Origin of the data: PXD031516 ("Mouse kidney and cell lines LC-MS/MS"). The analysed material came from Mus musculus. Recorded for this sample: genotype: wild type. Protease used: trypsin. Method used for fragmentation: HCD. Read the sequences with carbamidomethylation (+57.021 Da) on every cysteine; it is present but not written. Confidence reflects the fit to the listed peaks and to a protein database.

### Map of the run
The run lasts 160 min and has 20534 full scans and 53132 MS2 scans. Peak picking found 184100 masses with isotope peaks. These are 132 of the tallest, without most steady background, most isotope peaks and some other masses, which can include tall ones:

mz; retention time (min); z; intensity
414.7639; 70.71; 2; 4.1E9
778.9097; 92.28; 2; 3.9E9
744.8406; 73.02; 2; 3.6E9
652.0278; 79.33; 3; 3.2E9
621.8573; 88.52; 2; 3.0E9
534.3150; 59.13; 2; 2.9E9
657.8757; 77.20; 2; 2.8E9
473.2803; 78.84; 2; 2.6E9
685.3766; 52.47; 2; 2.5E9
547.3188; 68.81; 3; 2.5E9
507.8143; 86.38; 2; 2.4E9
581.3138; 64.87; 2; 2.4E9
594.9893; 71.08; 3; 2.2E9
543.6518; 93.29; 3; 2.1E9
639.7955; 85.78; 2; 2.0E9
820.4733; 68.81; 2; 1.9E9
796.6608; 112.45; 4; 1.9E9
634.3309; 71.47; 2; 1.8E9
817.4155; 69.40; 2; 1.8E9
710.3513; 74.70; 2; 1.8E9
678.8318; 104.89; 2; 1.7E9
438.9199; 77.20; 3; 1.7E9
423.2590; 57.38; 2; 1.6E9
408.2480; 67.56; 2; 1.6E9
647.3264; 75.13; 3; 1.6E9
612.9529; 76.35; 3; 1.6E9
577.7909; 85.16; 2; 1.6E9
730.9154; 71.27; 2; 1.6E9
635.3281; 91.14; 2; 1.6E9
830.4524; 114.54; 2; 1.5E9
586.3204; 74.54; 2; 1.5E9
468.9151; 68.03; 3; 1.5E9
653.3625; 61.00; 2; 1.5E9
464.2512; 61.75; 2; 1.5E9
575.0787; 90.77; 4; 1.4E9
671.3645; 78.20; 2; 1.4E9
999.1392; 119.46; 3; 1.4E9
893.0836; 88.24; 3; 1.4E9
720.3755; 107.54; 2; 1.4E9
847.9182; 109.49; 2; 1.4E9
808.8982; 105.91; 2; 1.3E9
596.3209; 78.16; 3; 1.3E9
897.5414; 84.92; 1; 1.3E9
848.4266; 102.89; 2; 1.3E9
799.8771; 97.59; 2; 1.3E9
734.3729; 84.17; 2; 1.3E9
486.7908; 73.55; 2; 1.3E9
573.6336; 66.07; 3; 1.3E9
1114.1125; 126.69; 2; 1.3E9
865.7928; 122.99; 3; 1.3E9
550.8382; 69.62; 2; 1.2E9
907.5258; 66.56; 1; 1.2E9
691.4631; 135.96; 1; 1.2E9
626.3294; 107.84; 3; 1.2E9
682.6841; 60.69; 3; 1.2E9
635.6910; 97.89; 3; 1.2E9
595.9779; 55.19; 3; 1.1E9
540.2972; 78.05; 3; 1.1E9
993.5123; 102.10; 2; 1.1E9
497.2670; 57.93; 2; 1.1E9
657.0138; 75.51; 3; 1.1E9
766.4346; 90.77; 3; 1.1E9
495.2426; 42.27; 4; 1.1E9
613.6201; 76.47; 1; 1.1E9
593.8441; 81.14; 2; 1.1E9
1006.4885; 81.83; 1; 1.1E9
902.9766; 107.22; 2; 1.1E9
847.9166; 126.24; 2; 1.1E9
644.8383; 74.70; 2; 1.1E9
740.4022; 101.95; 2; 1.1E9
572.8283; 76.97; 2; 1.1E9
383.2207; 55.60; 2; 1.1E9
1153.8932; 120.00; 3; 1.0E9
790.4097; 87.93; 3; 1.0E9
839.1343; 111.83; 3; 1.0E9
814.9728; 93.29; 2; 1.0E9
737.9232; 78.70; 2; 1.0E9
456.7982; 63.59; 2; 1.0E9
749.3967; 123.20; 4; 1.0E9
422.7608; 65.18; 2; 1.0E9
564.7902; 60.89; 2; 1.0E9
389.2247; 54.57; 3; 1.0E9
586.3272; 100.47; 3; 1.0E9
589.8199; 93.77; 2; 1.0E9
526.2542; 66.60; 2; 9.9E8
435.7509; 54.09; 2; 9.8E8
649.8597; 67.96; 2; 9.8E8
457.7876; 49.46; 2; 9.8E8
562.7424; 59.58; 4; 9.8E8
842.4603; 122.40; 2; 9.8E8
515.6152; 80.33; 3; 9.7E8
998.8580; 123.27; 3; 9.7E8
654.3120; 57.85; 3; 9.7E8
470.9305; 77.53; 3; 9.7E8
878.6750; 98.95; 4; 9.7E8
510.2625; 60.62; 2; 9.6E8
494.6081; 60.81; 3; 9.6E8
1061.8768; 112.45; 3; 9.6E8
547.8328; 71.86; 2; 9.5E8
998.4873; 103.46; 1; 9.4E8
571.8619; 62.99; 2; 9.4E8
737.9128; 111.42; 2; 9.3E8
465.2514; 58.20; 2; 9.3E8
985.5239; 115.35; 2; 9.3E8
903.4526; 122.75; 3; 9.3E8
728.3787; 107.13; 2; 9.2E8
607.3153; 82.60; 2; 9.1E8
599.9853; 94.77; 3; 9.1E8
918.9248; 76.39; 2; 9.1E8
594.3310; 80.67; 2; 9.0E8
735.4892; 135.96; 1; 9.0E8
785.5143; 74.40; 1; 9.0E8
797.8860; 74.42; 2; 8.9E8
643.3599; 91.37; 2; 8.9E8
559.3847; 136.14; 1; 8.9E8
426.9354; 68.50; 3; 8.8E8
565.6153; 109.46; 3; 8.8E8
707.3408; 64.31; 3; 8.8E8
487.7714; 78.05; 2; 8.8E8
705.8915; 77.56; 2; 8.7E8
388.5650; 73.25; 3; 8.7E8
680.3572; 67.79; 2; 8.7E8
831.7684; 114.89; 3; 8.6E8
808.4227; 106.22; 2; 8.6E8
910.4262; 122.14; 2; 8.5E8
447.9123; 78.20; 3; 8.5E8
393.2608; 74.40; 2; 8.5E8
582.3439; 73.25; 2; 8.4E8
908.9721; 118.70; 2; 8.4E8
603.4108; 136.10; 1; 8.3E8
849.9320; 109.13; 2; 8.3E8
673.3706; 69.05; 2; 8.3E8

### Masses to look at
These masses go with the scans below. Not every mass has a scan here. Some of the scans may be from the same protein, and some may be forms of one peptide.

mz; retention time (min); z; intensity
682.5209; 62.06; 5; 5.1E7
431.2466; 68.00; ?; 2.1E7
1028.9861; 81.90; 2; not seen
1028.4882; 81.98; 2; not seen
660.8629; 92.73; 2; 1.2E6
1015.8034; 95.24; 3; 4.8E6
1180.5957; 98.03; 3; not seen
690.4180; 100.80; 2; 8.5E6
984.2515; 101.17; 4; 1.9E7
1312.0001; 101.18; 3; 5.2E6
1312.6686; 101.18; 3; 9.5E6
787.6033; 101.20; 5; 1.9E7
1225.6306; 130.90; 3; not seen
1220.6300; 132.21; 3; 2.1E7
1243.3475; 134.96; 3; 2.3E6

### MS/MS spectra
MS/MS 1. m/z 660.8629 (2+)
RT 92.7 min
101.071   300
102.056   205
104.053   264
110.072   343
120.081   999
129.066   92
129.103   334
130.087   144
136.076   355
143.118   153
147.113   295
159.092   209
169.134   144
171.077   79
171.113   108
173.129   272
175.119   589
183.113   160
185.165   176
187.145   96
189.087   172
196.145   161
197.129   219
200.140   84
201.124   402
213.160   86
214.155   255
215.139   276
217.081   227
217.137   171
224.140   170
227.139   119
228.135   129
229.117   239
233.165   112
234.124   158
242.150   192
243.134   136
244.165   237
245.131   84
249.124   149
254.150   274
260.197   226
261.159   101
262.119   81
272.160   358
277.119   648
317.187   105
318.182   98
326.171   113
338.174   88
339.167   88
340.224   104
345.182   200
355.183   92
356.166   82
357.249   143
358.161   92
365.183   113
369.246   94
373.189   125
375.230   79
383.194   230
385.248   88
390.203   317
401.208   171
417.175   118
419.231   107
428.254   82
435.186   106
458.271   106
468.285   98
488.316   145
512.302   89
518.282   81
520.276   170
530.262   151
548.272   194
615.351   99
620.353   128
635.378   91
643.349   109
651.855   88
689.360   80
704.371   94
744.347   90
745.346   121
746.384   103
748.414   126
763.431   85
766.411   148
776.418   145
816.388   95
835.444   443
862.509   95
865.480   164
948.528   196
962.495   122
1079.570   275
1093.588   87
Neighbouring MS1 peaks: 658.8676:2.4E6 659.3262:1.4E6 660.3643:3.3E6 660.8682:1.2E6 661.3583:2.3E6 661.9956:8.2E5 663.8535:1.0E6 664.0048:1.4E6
Fragment ions:
ion	m/z
y1 +R	175.119
y5	620.353
y6 +Q	748.414
y7 +S	835.444
y8 +L	948.528
y9 +M	1079.570
b2 +QL	242.150
b3 +M	373.189
b2-H2O	224.140
b3-H2O	355.183
b3-NH3	356.166
a1	101.071
a2	214.155
precursor-H2O^2+	651.855
M immonium	104.053
F immonium	120.081
Candidate: QLMLSQFAQVR
ID confidence: strong
Not ruled out: none close
Source protein: Ubiquitin-associated domain-containing protein 2 (Ubac2, Q8R1K1)
Further peaks fit a co-eluting peptide: VEEVVYDLSIR (2+, m/z 661.36): b2 229.117, b3 358.161, y6 766.411, y7 865.480, y9 1093.588

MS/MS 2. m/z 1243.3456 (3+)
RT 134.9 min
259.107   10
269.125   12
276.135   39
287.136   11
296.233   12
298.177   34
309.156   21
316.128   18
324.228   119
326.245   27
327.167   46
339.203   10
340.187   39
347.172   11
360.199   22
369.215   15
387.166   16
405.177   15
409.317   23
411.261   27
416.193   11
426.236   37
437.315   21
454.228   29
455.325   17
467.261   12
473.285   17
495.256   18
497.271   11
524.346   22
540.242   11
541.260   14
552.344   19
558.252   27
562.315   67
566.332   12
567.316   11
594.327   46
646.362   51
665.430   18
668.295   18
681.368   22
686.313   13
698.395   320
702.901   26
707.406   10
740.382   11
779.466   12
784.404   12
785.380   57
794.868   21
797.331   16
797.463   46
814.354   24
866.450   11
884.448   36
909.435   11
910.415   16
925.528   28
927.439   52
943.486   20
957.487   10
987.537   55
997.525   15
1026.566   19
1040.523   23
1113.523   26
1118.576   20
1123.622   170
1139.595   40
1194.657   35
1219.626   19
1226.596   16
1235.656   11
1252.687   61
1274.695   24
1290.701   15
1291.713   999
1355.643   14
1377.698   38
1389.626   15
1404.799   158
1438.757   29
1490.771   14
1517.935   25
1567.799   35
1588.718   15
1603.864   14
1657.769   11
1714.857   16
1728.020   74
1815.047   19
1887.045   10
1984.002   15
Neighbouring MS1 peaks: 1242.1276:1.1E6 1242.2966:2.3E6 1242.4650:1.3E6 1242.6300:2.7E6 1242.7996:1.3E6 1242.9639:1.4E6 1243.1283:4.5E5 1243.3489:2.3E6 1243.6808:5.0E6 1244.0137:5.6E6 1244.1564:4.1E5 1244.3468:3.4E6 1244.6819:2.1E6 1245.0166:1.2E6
Fragment ions:
ion	m/z
y3 +QGR	360.199
y4 +L	473.285
y6 +PQ	698.395
y7 +V	797.463
y8 +Q	925.528
y9 +T	1026.566
y10 +P	1123.622
y10^2+	562.315
y11 +A	1194.657
y12 +P	1291.713
y12^2+	646.362
y13 +L	1404.799
y13^2+	702.901
y16 +PLL	1728.020
y17 +S	1815.047
b3 +LVL	326.245
b5 +PE	552.344
b6 +L	665.430
b7 +N	779.466
b11	1139.595
b12 +L	1252.687
b13 +W	1438.757
b14 +E	1567.799
b15 +F	1714.857
y6-NH3	681.368
y12-NH3	1274.695
b12-NH3	1235.656
a5	524.346
QAS-H2O internal	269.125
FQ internal	276.135
QAS internal	287.136
SPL internal	298.177
PTQ-H2O internal	309.156
WE internal	316.128
PLL internal	324.228
PTQ internal	327.167
PQL internal	339.203
LPE internal	340.187
FQA internal	347.172
ASPL internal	369.215
EFQ-H2O internal	387.166
EFQ internal	405.177
SPLL internal	411.261
PTQV internal	426.236
PLLL internal	437.315
PELN internal	454.228
PQLQ internal	467.261
PAPTQ internal	495.256
PELNS internal	541.260
ELWE internal	558.252
PAPTQV internal	594.327
Candidate: LVLPELNSSGELWEFQASPLLLPAPTQVPQLQGR
ID confidence: very strong
Not ruled out: none close
Source protein: Coiled-coil domain-containing protein 22 (Ccdc22, Q9JIG7)

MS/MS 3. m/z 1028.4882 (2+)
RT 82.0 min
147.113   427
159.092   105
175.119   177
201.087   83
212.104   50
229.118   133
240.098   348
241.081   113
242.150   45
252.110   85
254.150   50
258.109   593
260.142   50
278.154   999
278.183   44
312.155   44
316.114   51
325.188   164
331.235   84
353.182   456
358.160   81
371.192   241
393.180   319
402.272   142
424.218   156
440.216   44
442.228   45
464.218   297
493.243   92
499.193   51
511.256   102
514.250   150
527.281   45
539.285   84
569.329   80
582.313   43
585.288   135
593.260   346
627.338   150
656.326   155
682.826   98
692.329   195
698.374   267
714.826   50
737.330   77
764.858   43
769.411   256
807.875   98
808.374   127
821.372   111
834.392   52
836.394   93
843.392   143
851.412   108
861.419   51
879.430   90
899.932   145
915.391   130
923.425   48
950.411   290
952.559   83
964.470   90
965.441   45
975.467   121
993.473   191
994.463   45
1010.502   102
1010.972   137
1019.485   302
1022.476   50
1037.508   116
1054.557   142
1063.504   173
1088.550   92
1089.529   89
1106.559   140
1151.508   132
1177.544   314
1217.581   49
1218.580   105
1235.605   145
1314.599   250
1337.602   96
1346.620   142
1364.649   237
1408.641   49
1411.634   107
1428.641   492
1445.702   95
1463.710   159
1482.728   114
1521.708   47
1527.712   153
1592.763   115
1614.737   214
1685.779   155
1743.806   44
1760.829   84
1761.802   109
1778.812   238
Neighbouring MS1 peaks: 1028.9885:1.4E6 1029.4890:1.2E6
Fragment ions:
ion	m/z
y1 +K	147.113
y2 +M	278.154
y3 +D	393.180
y4 +A	464.218
y5 +E	593.260
y6 +V	692.329
y7 +E	821.372
y8 +E	950.411
y9 +I	1063.504
y10 +N	1177.544
y11 +H	1314.599
y12 +N	1428.641
y12^2+	714.826
y13 +V	1527.712
y14 +S	1614.737
y14^2+	807.875
y15 +A	1685.779
y15^2+	843.392
y16^2+ +L	899.932
b2 +EQ	258.109
b3 +L	371.192
b4 +A	442.228
b8	879.430
b9 +N	993.473
b10 +I	1106.559
b11 +E	1235.605
b12 +E	1364.649
b12^2+	682.826
b13 +V	1463.710
b14 +E	1592.763
b16 +AD	1778.812
y2-H2O	260.142
y15-H2O^2+	834.392
b2-H2O	240.098
b2-NH3	241.081
b3-H2O	353.182
b4-H2O	424.218
b5-H2O	511.256
b8-H2O	861.419
b9-H2O	975.467
b10-H2O	1088.550
b10-NH3	1089.529
b11-H2O	1217.581
b11-NH3	1218.580
b12-H2O	1346.620
b13-H2O	1445.702
b16-NH3	1761.802
precursor-H2O^2+	1019.485
EA internal	201.087
EV internal	229.118
QL internal	242.150
NH internal	252.110
EAD internal	316.114
EEV internal	358.160
y14^2+ 13C	808.374
Candidate: EQLASVNHNIEEVEADMK
ID confidence: very strong
Not ruled out: none close
Source protein: Coiled-coil domain-containing protein 22 (Ccdc22, Q9JIG7)

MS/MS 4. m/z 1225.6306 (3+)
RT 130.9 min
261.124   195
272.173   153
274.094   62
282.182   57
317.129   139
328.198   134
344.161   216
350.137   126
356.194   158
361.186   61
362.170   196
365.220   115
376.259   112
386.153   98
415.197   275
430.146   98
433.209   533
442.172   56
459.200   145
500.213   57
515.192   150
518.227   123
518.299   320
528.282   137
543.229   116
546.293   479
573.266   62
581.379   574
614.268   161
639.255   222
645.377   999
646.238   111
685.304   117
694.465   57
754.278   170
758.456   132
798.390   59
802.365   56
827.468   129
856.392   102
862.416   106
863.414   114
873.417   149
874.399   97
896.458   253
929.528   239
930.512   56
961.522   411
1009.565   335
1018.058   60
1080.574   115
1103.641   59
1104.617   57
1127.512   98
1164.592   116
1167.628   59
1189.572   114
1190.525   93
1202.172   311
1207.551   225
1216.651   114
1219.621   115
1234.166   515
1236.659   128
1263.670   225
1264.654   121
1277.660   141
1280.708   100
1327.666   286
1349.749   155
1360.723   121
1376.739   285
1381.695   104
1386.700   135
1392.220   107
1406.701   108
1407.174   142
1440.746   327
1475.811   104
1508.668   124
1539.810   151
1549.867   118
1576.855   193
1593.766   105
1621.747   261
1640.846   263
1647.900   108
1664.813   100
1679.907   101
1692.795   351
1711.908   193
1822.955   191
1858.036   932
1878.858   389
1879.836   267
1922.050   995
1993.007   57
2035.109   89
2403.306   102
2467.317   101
Fragment ions:
ion	m/z
y5	645.377
y6 +I	758.456
y8 +NH	1009.565
y10 +SA	1167.628
y11 +C	1327.666
y12 +I	1440.746
y13 +V	1539.810
y14 +T	1640.846
y15 +A	1711.908
y17 +PL	1922.050
y17^2+	961.522
y18 +L	2035.109
y18^2+	1018.058
y22	2467.317
y22^2+	1234.166
y25^2+ +CGV	1392.220
b4	356.194
b12	1207.551
y5-CH4SO	581.379
y6-CH4SO	694.465
y10-CH4SO	1103.641
y11-CH4SO	1263.670
y12-CH4SO	1376.739
y13-CH4SO	1475.811
y14-CH4SO	1576.855
y15-CH4SO	1647.900
y17-CH4SO	1858.036
y17-CH4SO^2+	929.528
y22-CH4SO^2+	1202.172
b6-NH3	573.266
b9-H2O	873.417
b9-NH3	874.399
b12-NH3	1190.525
b16-H2O	1621.747
a4	328.198
precursor-NH3^3+	1219.621
ALP internal	282.182
VCG internal	317.129
PYT-H2O internal	344.161
SFD internal	350.137
PYT internal	362.170
PYTA internal	433.209
PYTAL internal	546.293
Candidate: NAGISFDSVCGVPYTALPLATVICSANHIPM(ox)LIR at M+1
ID confidence: strong
Not ruled out: none close
Source protein: Uridine 5'-monophosphate synthase (Umps, P13439)

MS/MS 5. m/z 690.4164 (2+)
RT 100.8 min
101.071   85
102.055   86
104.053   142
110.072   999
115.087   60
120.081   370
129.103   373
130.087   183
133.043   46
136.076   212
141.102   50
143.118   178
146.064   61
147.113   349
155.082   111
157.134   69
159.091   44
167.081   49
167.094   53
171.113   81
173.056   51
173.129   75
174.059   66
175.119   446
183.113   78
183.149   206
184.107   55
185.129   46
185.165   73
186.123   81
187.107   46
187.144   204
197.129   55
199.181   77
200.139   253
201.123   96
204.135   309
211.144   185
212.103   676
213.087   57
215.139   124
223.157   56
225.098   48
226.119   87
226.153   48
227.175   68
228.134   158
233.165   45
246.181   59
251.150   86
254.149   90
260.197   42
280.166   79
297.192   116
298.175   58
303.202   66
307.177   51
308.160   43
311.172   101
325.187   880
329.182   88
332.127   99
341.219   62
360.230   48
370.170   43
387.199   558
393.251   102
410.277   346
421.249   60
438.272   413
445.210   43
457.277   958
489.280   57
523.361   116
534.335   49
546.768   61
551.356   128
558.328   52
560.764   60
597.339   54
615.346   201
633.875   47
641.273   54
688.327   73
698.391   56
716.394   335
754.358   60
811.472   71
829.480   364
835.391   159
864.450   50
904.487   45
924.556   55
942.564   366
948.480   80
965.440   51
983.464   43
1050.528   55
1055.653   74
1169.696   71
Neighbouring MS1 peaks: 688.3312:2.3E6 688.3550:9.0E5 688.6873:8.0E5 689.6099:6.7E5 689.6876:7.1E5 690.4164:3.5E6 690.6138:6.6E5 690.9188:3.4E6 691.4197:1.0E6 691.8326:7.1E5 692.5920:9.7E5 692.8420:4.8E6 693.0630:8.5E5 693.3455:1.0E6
Fragment ions:
ion	m/z
y1 +K	147.113
y2 +G	204.135
y3 +V	303.202
y5 +PG	457.277
y6 +T	558.328
y7 +G	615.346
y8 +T	716.394
y9 +L	829.480
y10 +L	942.564
y11 +I	1055.653
y12 +N	1169.696
y13^2+ +P	633.875
b2 +LP	211.144
b3 +N	325.187
b4 +I	438.272
b5 +L	551.356
y1-H2O	129.103
y1-NH3	130.087
y2-H2O	186.123
y2-NH3	187.107
y7-H2O	597.339
y8-H2O	698.391
y9-H2O	811.472
y10-H2O	924.556
b3-H2O	307.177
b3-NH3	308.160
b4-NH3	421.249
b5-NH3	534.335
a2	183.149
a3	297.192
a4	410.277
a5	523.361
PGV internal	254.149
PGVG internal	311.172
NIL internal	341.219
Candidate: LPNILLTGTPGVGK
ID confidence: very strong
Not ruled out: none close
Source protein: Adenylate kinase isoenzyme 6 (Ak6, Q8VCP8)

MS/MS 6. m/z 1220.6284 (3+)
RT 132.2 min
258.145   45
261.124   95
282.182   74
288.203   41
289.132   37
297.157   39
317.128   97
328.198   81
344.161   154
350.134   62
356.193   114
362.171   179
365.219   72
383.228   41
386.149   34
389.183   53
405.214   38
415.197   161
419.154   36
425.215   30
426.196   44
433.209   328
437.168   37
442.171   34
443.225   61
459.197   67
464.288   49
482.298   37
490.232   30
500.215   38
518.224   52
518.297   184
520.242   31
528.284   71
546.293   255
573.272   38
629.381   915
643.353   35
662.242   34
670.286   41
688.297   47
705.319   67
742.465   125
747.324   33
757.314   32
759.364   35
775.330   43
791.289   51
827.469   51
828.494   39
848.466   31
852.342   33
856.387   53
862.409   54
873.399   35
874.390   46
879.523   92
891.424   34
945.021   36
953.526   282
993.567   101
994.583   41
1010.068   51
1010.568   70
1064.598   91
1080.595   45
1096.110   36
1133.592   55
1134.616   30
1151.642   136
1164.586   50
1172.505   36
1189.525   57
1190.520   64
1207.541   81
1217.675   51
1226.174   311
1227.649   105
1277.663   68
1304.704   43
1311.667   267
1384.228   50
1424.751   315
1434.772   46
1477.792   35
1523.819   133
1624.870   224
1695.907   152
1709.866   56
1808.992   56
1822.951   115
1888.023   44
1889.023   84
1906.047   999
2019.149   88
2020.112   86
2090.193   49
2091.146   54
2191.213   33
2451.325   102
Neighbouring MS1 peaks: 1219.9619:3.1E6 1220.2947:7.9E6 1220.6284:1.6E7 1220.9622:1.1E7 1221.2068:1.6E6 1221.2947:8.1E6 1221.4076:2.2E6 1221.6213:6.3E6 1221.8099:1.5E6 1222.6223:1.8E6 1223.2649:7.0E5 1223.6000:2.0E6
Fragment ions:
ion	m/z
y2 +IR	288.203
y5 +PML	629.381
y6 +I	742.465
y7 +H	879.523
y8 +N	993.567
y9 +A	1064.598
y10 +S	1151.642
y11 +C	1311.667
y12 +I	1424.751
y13 +V	1523.819
y14 +T	1624.870
y15 +A	1695.907
y16 +L	1808.992
y17 +P	1906.047
y17^2+	953.526
y18^2+ +L	1010.068
y20 +TA	2191.213
y20^2+	1096.110
y22 +PY	2451.325
y22^2+	1226.174
y25^2+ +CGV	1384.228
b4	356.193
b5 +S	443.225
b7 +FD	705.319
b9 +SV	891.424
b12 +CGV	1207.541
y10-NH3	1134.616
y17-H2O	1888.023
y17-NH3	1889.023
b5-H2O	425.215
b5-NH3	426.196
b6-NH3	573.272
b7-NH3	688.297
b8-NH3	775.330
b9-NH3	874.390
b12-H2O	1189.525
b12-NH3	1190.520
a4	328.198
GIS internal	258.145
PY internal	261.124
ALP internal	282.182
VCG internal	317.128
PYT-H2O internal	344.161
SFD internal	350.134
PYT internal	362.171
TALP internal	383.228
GISF internal	405.214
PYTA internal	433.209
SFDS internal	437.168
PLATV internal	482.298
PYTAL internal	546.293
y18^2+ 13C	1010.568
Candidate: NAGISFDSVCGVPYTALPLATVICSANHIPMLIR at M+2
ID confidence: very strong
Not ruled out: none close
Source protein: Uridine 5'-monophosphate synthase (Umps, P13439)

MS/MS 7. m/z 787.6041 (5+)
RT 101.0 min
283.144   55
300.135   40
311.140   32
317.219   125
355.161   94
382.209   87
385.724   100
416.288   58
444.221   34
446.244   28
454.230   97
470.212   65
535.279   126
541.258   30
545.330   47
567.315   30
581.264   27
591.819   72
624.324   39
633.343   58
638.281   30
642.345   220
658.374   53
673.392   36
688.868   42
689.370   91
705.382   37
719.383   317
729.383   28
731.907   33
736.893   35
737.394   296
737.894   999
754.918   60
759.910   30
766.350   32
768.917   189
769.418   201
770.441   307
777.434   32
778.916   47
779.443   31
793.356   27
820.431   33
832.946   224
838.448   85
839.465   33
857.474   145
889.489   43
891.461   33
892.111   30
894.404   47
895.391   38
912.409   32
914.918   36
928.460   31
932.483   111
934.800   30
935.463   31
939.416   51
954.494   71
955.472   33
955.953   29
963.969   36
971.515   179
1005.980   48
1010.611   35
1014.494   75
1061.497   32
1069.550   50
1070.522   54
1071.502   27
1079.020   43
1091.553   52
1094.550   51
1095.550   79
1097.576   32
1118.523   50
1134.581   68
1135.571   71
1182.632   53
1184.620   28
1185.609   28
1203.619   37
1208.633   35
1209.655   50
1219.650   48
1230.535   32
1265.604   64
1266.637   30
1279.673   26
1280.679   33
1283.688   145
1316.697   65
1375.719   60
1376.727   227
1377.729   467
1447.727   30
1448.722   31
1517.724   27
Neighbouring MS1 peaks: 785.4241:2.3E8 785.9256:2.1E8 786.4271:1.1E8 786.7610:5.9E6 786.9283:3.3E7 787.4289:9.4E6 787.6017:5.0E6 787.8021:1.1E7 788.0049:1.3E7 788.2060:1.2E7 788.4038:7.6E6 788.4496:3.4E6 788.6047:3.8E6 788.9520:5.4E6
Fragment ions:
ion	m/z
y3 +IGK	317.219
y4 +V	416.288
y5 +E	545.330
y6 +Q	673.392
y7 +P	770.441
y7^2+	385.724
y8 +S	857.474
y9 +N	971.515
y10 +Y	1134.581
y13 +GQQ	1447.727
y17^2+	935.463
y18^2+ +G	963.969
y19^2+ +T	1014.494
y20^2+ +E	1079.020
b4	446.244
b8	932.483
b9 +H	1069.550
b9^2+	535.279
b10 +L	1182.632
b10^2+	591.819
b11 +T	1283.688
b11^2+	642.345
b13^2+ +PG	719.383
b14^2+ +V	768.917
b15^2+ +Q	832.946
b16^2+ +L	889.489
b25^3+	891.461
y8-H2O	839.465
y9-NH3	954.494
y19-NH3^2+	1005.980
b3-H2O	300.135
b11-H2O^2+	633.343
b14-H2O^2+	759.910
PQE internal	355.161
PGVQ internal	382.209
PQEV internal	454.230
PQEVI internal	567.315
PEFLHL internal	737.394
b14^2+ 13C	769.418
y13 13C	1448.722
Candidate: VSMKPEFLHLTPGVQLETGGDHLGQQYNSPQEVIGK
ID confidence: very strong
Not ruled out: none close
Source protein: Uridine 5'-monophosphate synthase (Umps, P13439)

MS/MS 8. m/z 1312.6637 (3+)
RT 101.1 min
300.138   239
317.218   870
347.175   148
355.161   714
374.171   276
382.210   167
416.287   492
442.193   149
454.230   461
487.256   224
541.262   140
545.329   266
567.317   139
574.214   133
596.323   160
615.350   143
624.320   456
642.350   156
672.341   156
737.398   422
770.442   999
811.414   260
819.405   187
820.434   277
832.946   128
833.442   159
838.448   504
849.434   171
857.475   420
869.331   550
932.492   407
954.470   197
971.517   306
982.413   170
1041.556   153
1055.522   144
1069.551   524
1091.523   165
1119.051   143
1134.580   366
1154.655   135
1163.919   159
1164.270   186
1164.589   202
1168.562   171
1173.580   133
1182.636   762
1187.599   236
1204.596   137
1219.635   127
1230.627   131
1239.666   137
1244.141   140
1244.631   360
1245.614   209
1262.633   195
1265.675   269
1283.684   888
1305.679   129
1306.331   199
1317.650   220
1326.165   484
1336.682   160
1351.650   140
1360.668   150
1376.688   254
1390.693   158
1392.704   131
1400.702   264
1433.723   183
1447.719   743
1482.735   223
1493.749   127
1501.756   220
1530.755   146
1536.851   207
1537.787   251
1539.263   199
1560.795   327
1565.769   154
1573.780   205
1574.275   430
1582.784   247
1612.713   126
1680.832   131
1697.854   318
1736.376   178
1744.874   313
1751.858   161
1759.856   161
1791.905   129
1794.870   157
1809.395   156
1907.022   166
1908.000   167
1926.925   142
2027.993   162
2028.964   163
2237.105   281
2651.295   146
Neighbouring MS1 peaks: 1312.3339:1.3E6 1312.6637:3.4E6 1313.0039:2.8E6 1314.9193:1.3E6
Fragment ions:
ion	m/z
y3 +IGK	317.218
y4 +V	416.287
y5 +E	545.329
y7 +PQ	770.442
y8 +S	857.475
y9 +N	971.517
y10 +Y	1134.580
y11 +Q	1262.633
y12 +Q	1390.693
y13 +G	1447.719
y14 +L	1560.795
y15 +H	1697.854
y15^2+	849.434
y18 +GGD	1926.925
y19 +T	2027.993
y25	2651.295
y25^2+	1326.165
y26^2+ +T	1376.688
y28^2+ +HL	1501.756
y32^2+	1744.874
b6	672.341
b7 +F	819.405
b8 +L	932.492
b9 +H	1069.551
b10 +L	1182.636
b11 +T	1283.684
b11^2+	642.350
b15^2+	832.946
b17 +LE	1907.022
b21	2237.105
b22^2+ +H	1187.599
b23^2+ +L	1244.141
b25^2+ +GQ	1336.682
b26^2+ +Q	1400.702
b28^2+ +YN	1539.263
b29^2+ +S	1582.784
b32^2+ +PQE	1759.856
b33^2+ +V	1809.395
y11-H2O	1244.631
y11-NH3	1245.614
y15-NH3	1680.832
y16-H2O	1794.870
y25-NH3^2+	1317.650
y32-NH3^2+	1736.376
b3-H2O	300.138
b11-H2O	1265.675
b28-NH3^2+	1530.755
b29-H2O^2+	1573.780
b29-NH3^2+	1574.275
a9	1041.556
precursor-NH3^3+	1306.331
SMK internal	347.175
PQE internal	355.161
PEF internal	374.171
PGVQ internal	382.210
SPQE internal	442.193
PQEV internal	454.230
PEFL internal	487.256
PQEVI internal	567.317
PEFLHL internal	737.398
b15^2+ 13C	833.442
Candidate: VSMKPEFLHLTPGVQLETGGDHLGQQYNSPQEVIGK at M+2
ID confidence: very strong
Not ruled out: none close
Source protein: Uridine 5'-monophosphate synthase (Umps, P13439)

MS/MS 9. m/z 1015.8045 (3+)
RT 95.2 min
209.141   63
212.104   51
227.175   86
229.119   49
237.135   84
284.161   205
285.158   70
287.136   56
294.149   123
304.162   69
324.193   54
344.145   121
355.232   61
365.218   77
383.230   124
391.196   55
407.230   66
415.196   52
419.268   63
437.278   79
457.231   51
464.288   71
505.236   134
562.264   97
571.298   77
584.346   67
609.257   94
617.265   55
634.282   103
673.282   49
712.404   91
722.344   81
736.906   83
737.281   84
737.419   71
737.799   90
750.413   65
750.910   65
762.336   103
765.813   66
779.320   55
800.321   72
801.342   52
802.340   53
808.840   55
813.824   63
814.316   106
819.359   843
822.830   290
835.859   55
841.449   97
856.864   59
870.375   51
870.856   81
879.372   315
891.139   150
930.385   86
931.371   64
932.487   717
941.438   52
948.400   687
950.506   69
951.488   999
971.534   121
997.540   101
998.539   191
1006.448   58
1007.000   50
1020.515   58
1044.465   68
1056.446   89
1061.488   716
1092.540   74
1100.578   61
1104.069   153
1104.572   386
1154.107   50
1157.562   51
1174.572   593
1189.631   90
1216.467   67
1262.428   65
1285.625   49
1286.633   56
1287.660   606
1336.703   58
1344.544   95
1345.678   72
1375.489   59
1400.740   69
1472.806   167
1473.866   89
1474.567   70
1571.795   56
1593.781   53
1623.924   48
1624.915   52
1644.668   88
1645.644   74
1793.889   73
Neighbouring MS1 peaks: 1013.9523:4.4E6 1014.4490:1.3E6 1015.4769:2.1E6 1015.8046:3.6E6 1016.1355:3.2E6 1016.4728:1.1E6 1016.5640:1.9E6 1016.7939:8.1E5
Fragment ions:
ion	m/z
y2 +ER	304.162
y3 +S	391.196
y4 +N	505.236
y5 +E	634.282
y6 +Q	762.336
y7 +G	819.359
y8 +E	948.400
y9 +L	1061.488
y10 +L	1174.572
y11 +L	1287.660
y12 +I	1400.740
y14 +GN	1571.795
b3 +SPV	284.161
b4 +V	383.230
b8	941.438
b9 +D	1056.446
b11 +CQ	1344.544
b13^2+ +EG	765.813
b14 +N	1644.668
b14^2+	822.830
b15^2+ +I	879.372
y2-NH3	287.136
y7-H2O	801.342
y7-NH3	802.340
y8-H2O	930.385
y8-NH3	931.371
y9-NH3	1044.465
y10-NH3	1157.562
b4-H2O	365.218
b14-H2O^2+	813.824
b14-NH3^2+	814.316
b15-H2O^2+	870.375
b15-NH3^2+	870.856
a4	355.232
IL internal	227.175
GNI internal	285.158
Candidate: SPVVFCHNDCQEGNILLLEGQENSER at M+1
ID confidence: very strong
Not ruled out: none close
Source protein: Choline kinase alpha (Chka, O54804)

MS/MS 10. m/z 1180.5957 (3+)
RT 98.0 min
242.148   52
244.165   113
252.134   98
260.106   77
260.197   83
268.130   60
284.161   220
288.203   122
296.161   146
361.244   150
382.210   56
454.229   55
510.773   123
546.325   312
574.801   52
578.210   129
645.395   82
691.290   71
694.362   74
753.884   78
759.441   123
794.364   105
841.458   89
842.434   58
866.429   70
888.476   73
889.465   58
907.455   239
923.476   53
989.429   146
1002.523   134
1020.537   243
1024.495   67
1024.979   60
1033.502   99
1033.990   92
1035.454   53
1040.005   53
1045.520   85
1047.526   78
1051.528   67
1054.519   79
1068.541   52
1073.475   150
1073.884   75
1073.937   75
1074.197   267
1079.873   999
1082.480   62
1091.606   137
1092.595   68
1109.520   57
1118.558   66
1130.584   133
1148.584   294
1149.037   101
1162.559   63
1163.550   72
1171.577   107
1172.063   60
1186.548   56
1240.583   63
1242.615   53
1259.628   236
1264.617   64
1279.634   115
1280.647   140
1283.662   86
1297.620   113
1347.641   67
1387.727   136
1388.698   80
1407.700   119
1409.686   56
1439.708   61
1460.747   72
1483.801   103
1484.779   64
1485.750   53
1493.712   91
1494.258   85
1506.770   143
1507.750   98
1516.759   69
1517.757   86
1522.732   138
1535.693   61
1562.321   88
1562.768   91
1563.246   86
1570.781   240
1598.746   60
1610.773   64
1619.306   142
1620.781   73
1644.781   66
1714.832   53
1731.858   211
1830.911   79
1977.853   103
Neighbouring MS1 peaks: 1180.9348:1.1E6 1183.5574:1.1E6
Fragment ions:
ion	m/z
y2 +LK	260.197
y3 +T	361.244
y5 +GQ	546.325
y6 +V	645.395
y7 +N	759.441
y8 +E	888.476
y9 +N	1002.523
y10 +Q	1130.584
y11 +E	1259.628
y12 +K	1387.727
y12^2+	694.362
y13 +E	1516.759
y15 +SQ	1731.858
y15^2+	866.429
y16 +V	1830.911
y18^2+ +MQ	1045.520
y28^2+	1570.781
y29^2+ +P	1619.306
y29^3+	1079.873
y15-NH3	1714.832
y16-NH3^2+	907.455
y29-NH3^2+	1610.773
b3-H2O	284.161
b15-H2O	1562.768
PPG internal	252.134
y13 13C	1517.757
Candidate: TSLPPGPSTQELLQMQVSQEKEQNENVGQTLK at M+1
ID confidence: very strong
Not ruled out: none close
Source protein: HAUS augmin-like complex subunit 5 (Haus5, Q9D786)

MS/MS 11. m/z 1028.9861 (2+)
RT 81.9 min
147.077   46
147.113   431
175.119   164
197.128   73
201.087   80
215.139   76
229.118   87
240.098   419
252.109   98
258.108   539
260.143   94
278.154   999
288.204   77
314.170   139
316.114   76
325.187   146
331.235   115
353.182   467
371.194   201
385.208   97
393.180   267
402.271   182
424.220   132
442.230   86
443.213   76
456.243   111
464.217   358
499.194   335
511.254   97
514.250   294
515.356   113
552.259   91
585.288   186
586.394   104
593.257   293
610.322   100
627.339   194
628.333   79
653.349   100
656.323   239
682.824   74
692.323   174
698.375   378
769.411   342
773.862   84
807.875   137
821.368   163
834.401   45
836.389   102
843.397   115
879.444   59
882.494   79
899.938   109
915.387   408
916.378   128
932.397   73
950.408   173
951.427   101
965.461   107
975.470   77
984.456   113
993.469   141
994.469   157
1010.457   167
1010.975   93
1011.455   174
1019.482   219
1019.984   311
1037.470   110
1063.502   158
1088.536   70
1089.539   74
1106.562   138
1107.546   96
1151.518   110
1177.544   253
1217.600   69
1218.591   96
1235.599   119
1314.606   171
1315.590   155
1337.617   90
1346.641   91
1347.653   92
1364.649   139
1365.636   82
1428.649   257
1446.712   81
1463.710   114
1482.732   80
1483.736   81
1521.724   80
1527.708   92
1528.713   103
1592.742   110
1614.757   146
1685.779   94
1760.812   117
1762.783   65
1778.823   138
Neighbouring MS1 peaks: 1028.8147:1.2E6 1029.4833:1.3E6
Fragment ions:
ion	m/z
y1 +K	147.113
y2 +M	278.154
y3 +D	393.180
y4 +A	464.217
y5 +E	593.257
y6 +V	692.323
y7 +E	821.368
y8 +E	950.408
y9 +I	1063.502
y10 +N	1177.544
y11 +H	1314.606
y12 +N	1428.649
y13 +V	1527.708
y14 +S	1614.757
y14^2+	807.875
y15 +A	1685.779
y15^2+	843.397
y16^2+ +L	899.938
b2 +EQ	258.108
b3 +L	371.194
b4 +A	442.230
b6 +SV	628.333
b8 +NH	879.444
b9 +N	993.469
b10 +I	1106.562
b11 +E	1235.599
b12 +E	1364.649
b12^2+	682.824
b13 +V	1463.710
b14 +E	1592.742
b16 +AD	1778.823
y2-H2O	260.143
y8-H2O	932.397
y15-H2O^2+	834.401
b2-H2O	240.098
b3-H2O	353.182
b4-H2O	424.220
b5-H2O	511.254
b6-H2O	610.322
b9-H2O	975.470
b10-H2O	1088.536
b10-NH3	1089.539
b11-H2O	1217.600
b11-NH3	1218.591
b12-H2O	1346.641
b13-NH3	1446.712
b16-H2O	1760.812
precursor-H2O^2+	1019.482
precursor-NH3^2+	1019.984
EA internal	201.087
EV internal	229.118
NH internal	252.109
EAD internal	316.114
b9 13C	994.469
b12-H2O 13C	1347.653
y13 13C	1528.713
Candidate: EQLASVNHNIEEVEADMK at M+1
ID confidence: very strong
Not ruled out: none close
Source protein: Coiled-coil domain-containing protein 22 (Ccdc22, Q9JIG7)

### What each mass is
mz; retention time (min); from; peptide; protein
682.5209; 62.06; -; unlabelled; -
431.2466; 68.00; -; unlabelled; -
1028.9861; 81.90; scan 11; EQLASVNHNIEEVEADMK at M+1; Ccdc22
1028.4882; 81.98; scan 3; EQLASVNHNIEEVEADMK; Ccdc22
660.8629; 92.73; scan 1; QLMLSQFAQVR; Ubac2
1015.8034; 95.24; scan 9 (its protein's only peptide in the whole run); SPVVFCHNDCQEGNILLLEGQENSER at M+1; Chka (rests on one peptide)
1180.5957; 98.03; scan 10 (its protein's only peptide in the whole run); TSLPPGPSTQELLQMQVSQEKEQNENVGQTLK at M+1; Haus5 (rests on one peptide)
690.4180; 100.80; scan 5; LPNILLTGTPGVGK; Ak6
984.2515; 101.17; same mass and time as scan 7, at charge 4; VSMKPEFLHLTPGVQLETGGDHLGQQYNSPQEVIGK; Umps
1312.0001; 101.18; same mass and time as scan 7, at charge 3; VSMKPEFLHLTPGVQLETGGDHLGQQYNSPQEVIGK; Umps
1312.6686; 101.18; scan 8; VSMKPEFLHLTPGVQLETGGDHLGQQYNSPQEVIGK at M+2; Umps
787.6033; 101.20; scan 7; VSMKPEFLHLTPGVQLETGGDHLGQQYNSPQEVIGK; Umps
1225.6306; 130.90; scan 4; NAGISFDSVCGVPYTALPLATVICSANHIPM(ox)LIR at M+1; Umps
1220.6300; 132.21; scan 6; NAGISFDSVCGVPYTALPLATVICSANHIPMLIR at M+2; Umps
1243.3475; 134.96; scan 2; LVLPELNSSGELWEFQASPLLLPAPTQVPQLQGR; Ccdc22

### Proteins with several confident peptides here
- Scans 2, 3 and 11: 2 peptides of Coiled-coil domain-containing protein 22 (Ccdc22, Q9JIG7). These scans cover residues 169-202 and 339-356 of its 627 residues.
- Scans 4, 6, 7 and 8: 2 peptides of Uridine 5'-monophosphate synthase (Umps, P13439). These scans cover residues 63-96 and 406-441 of its 481 residues.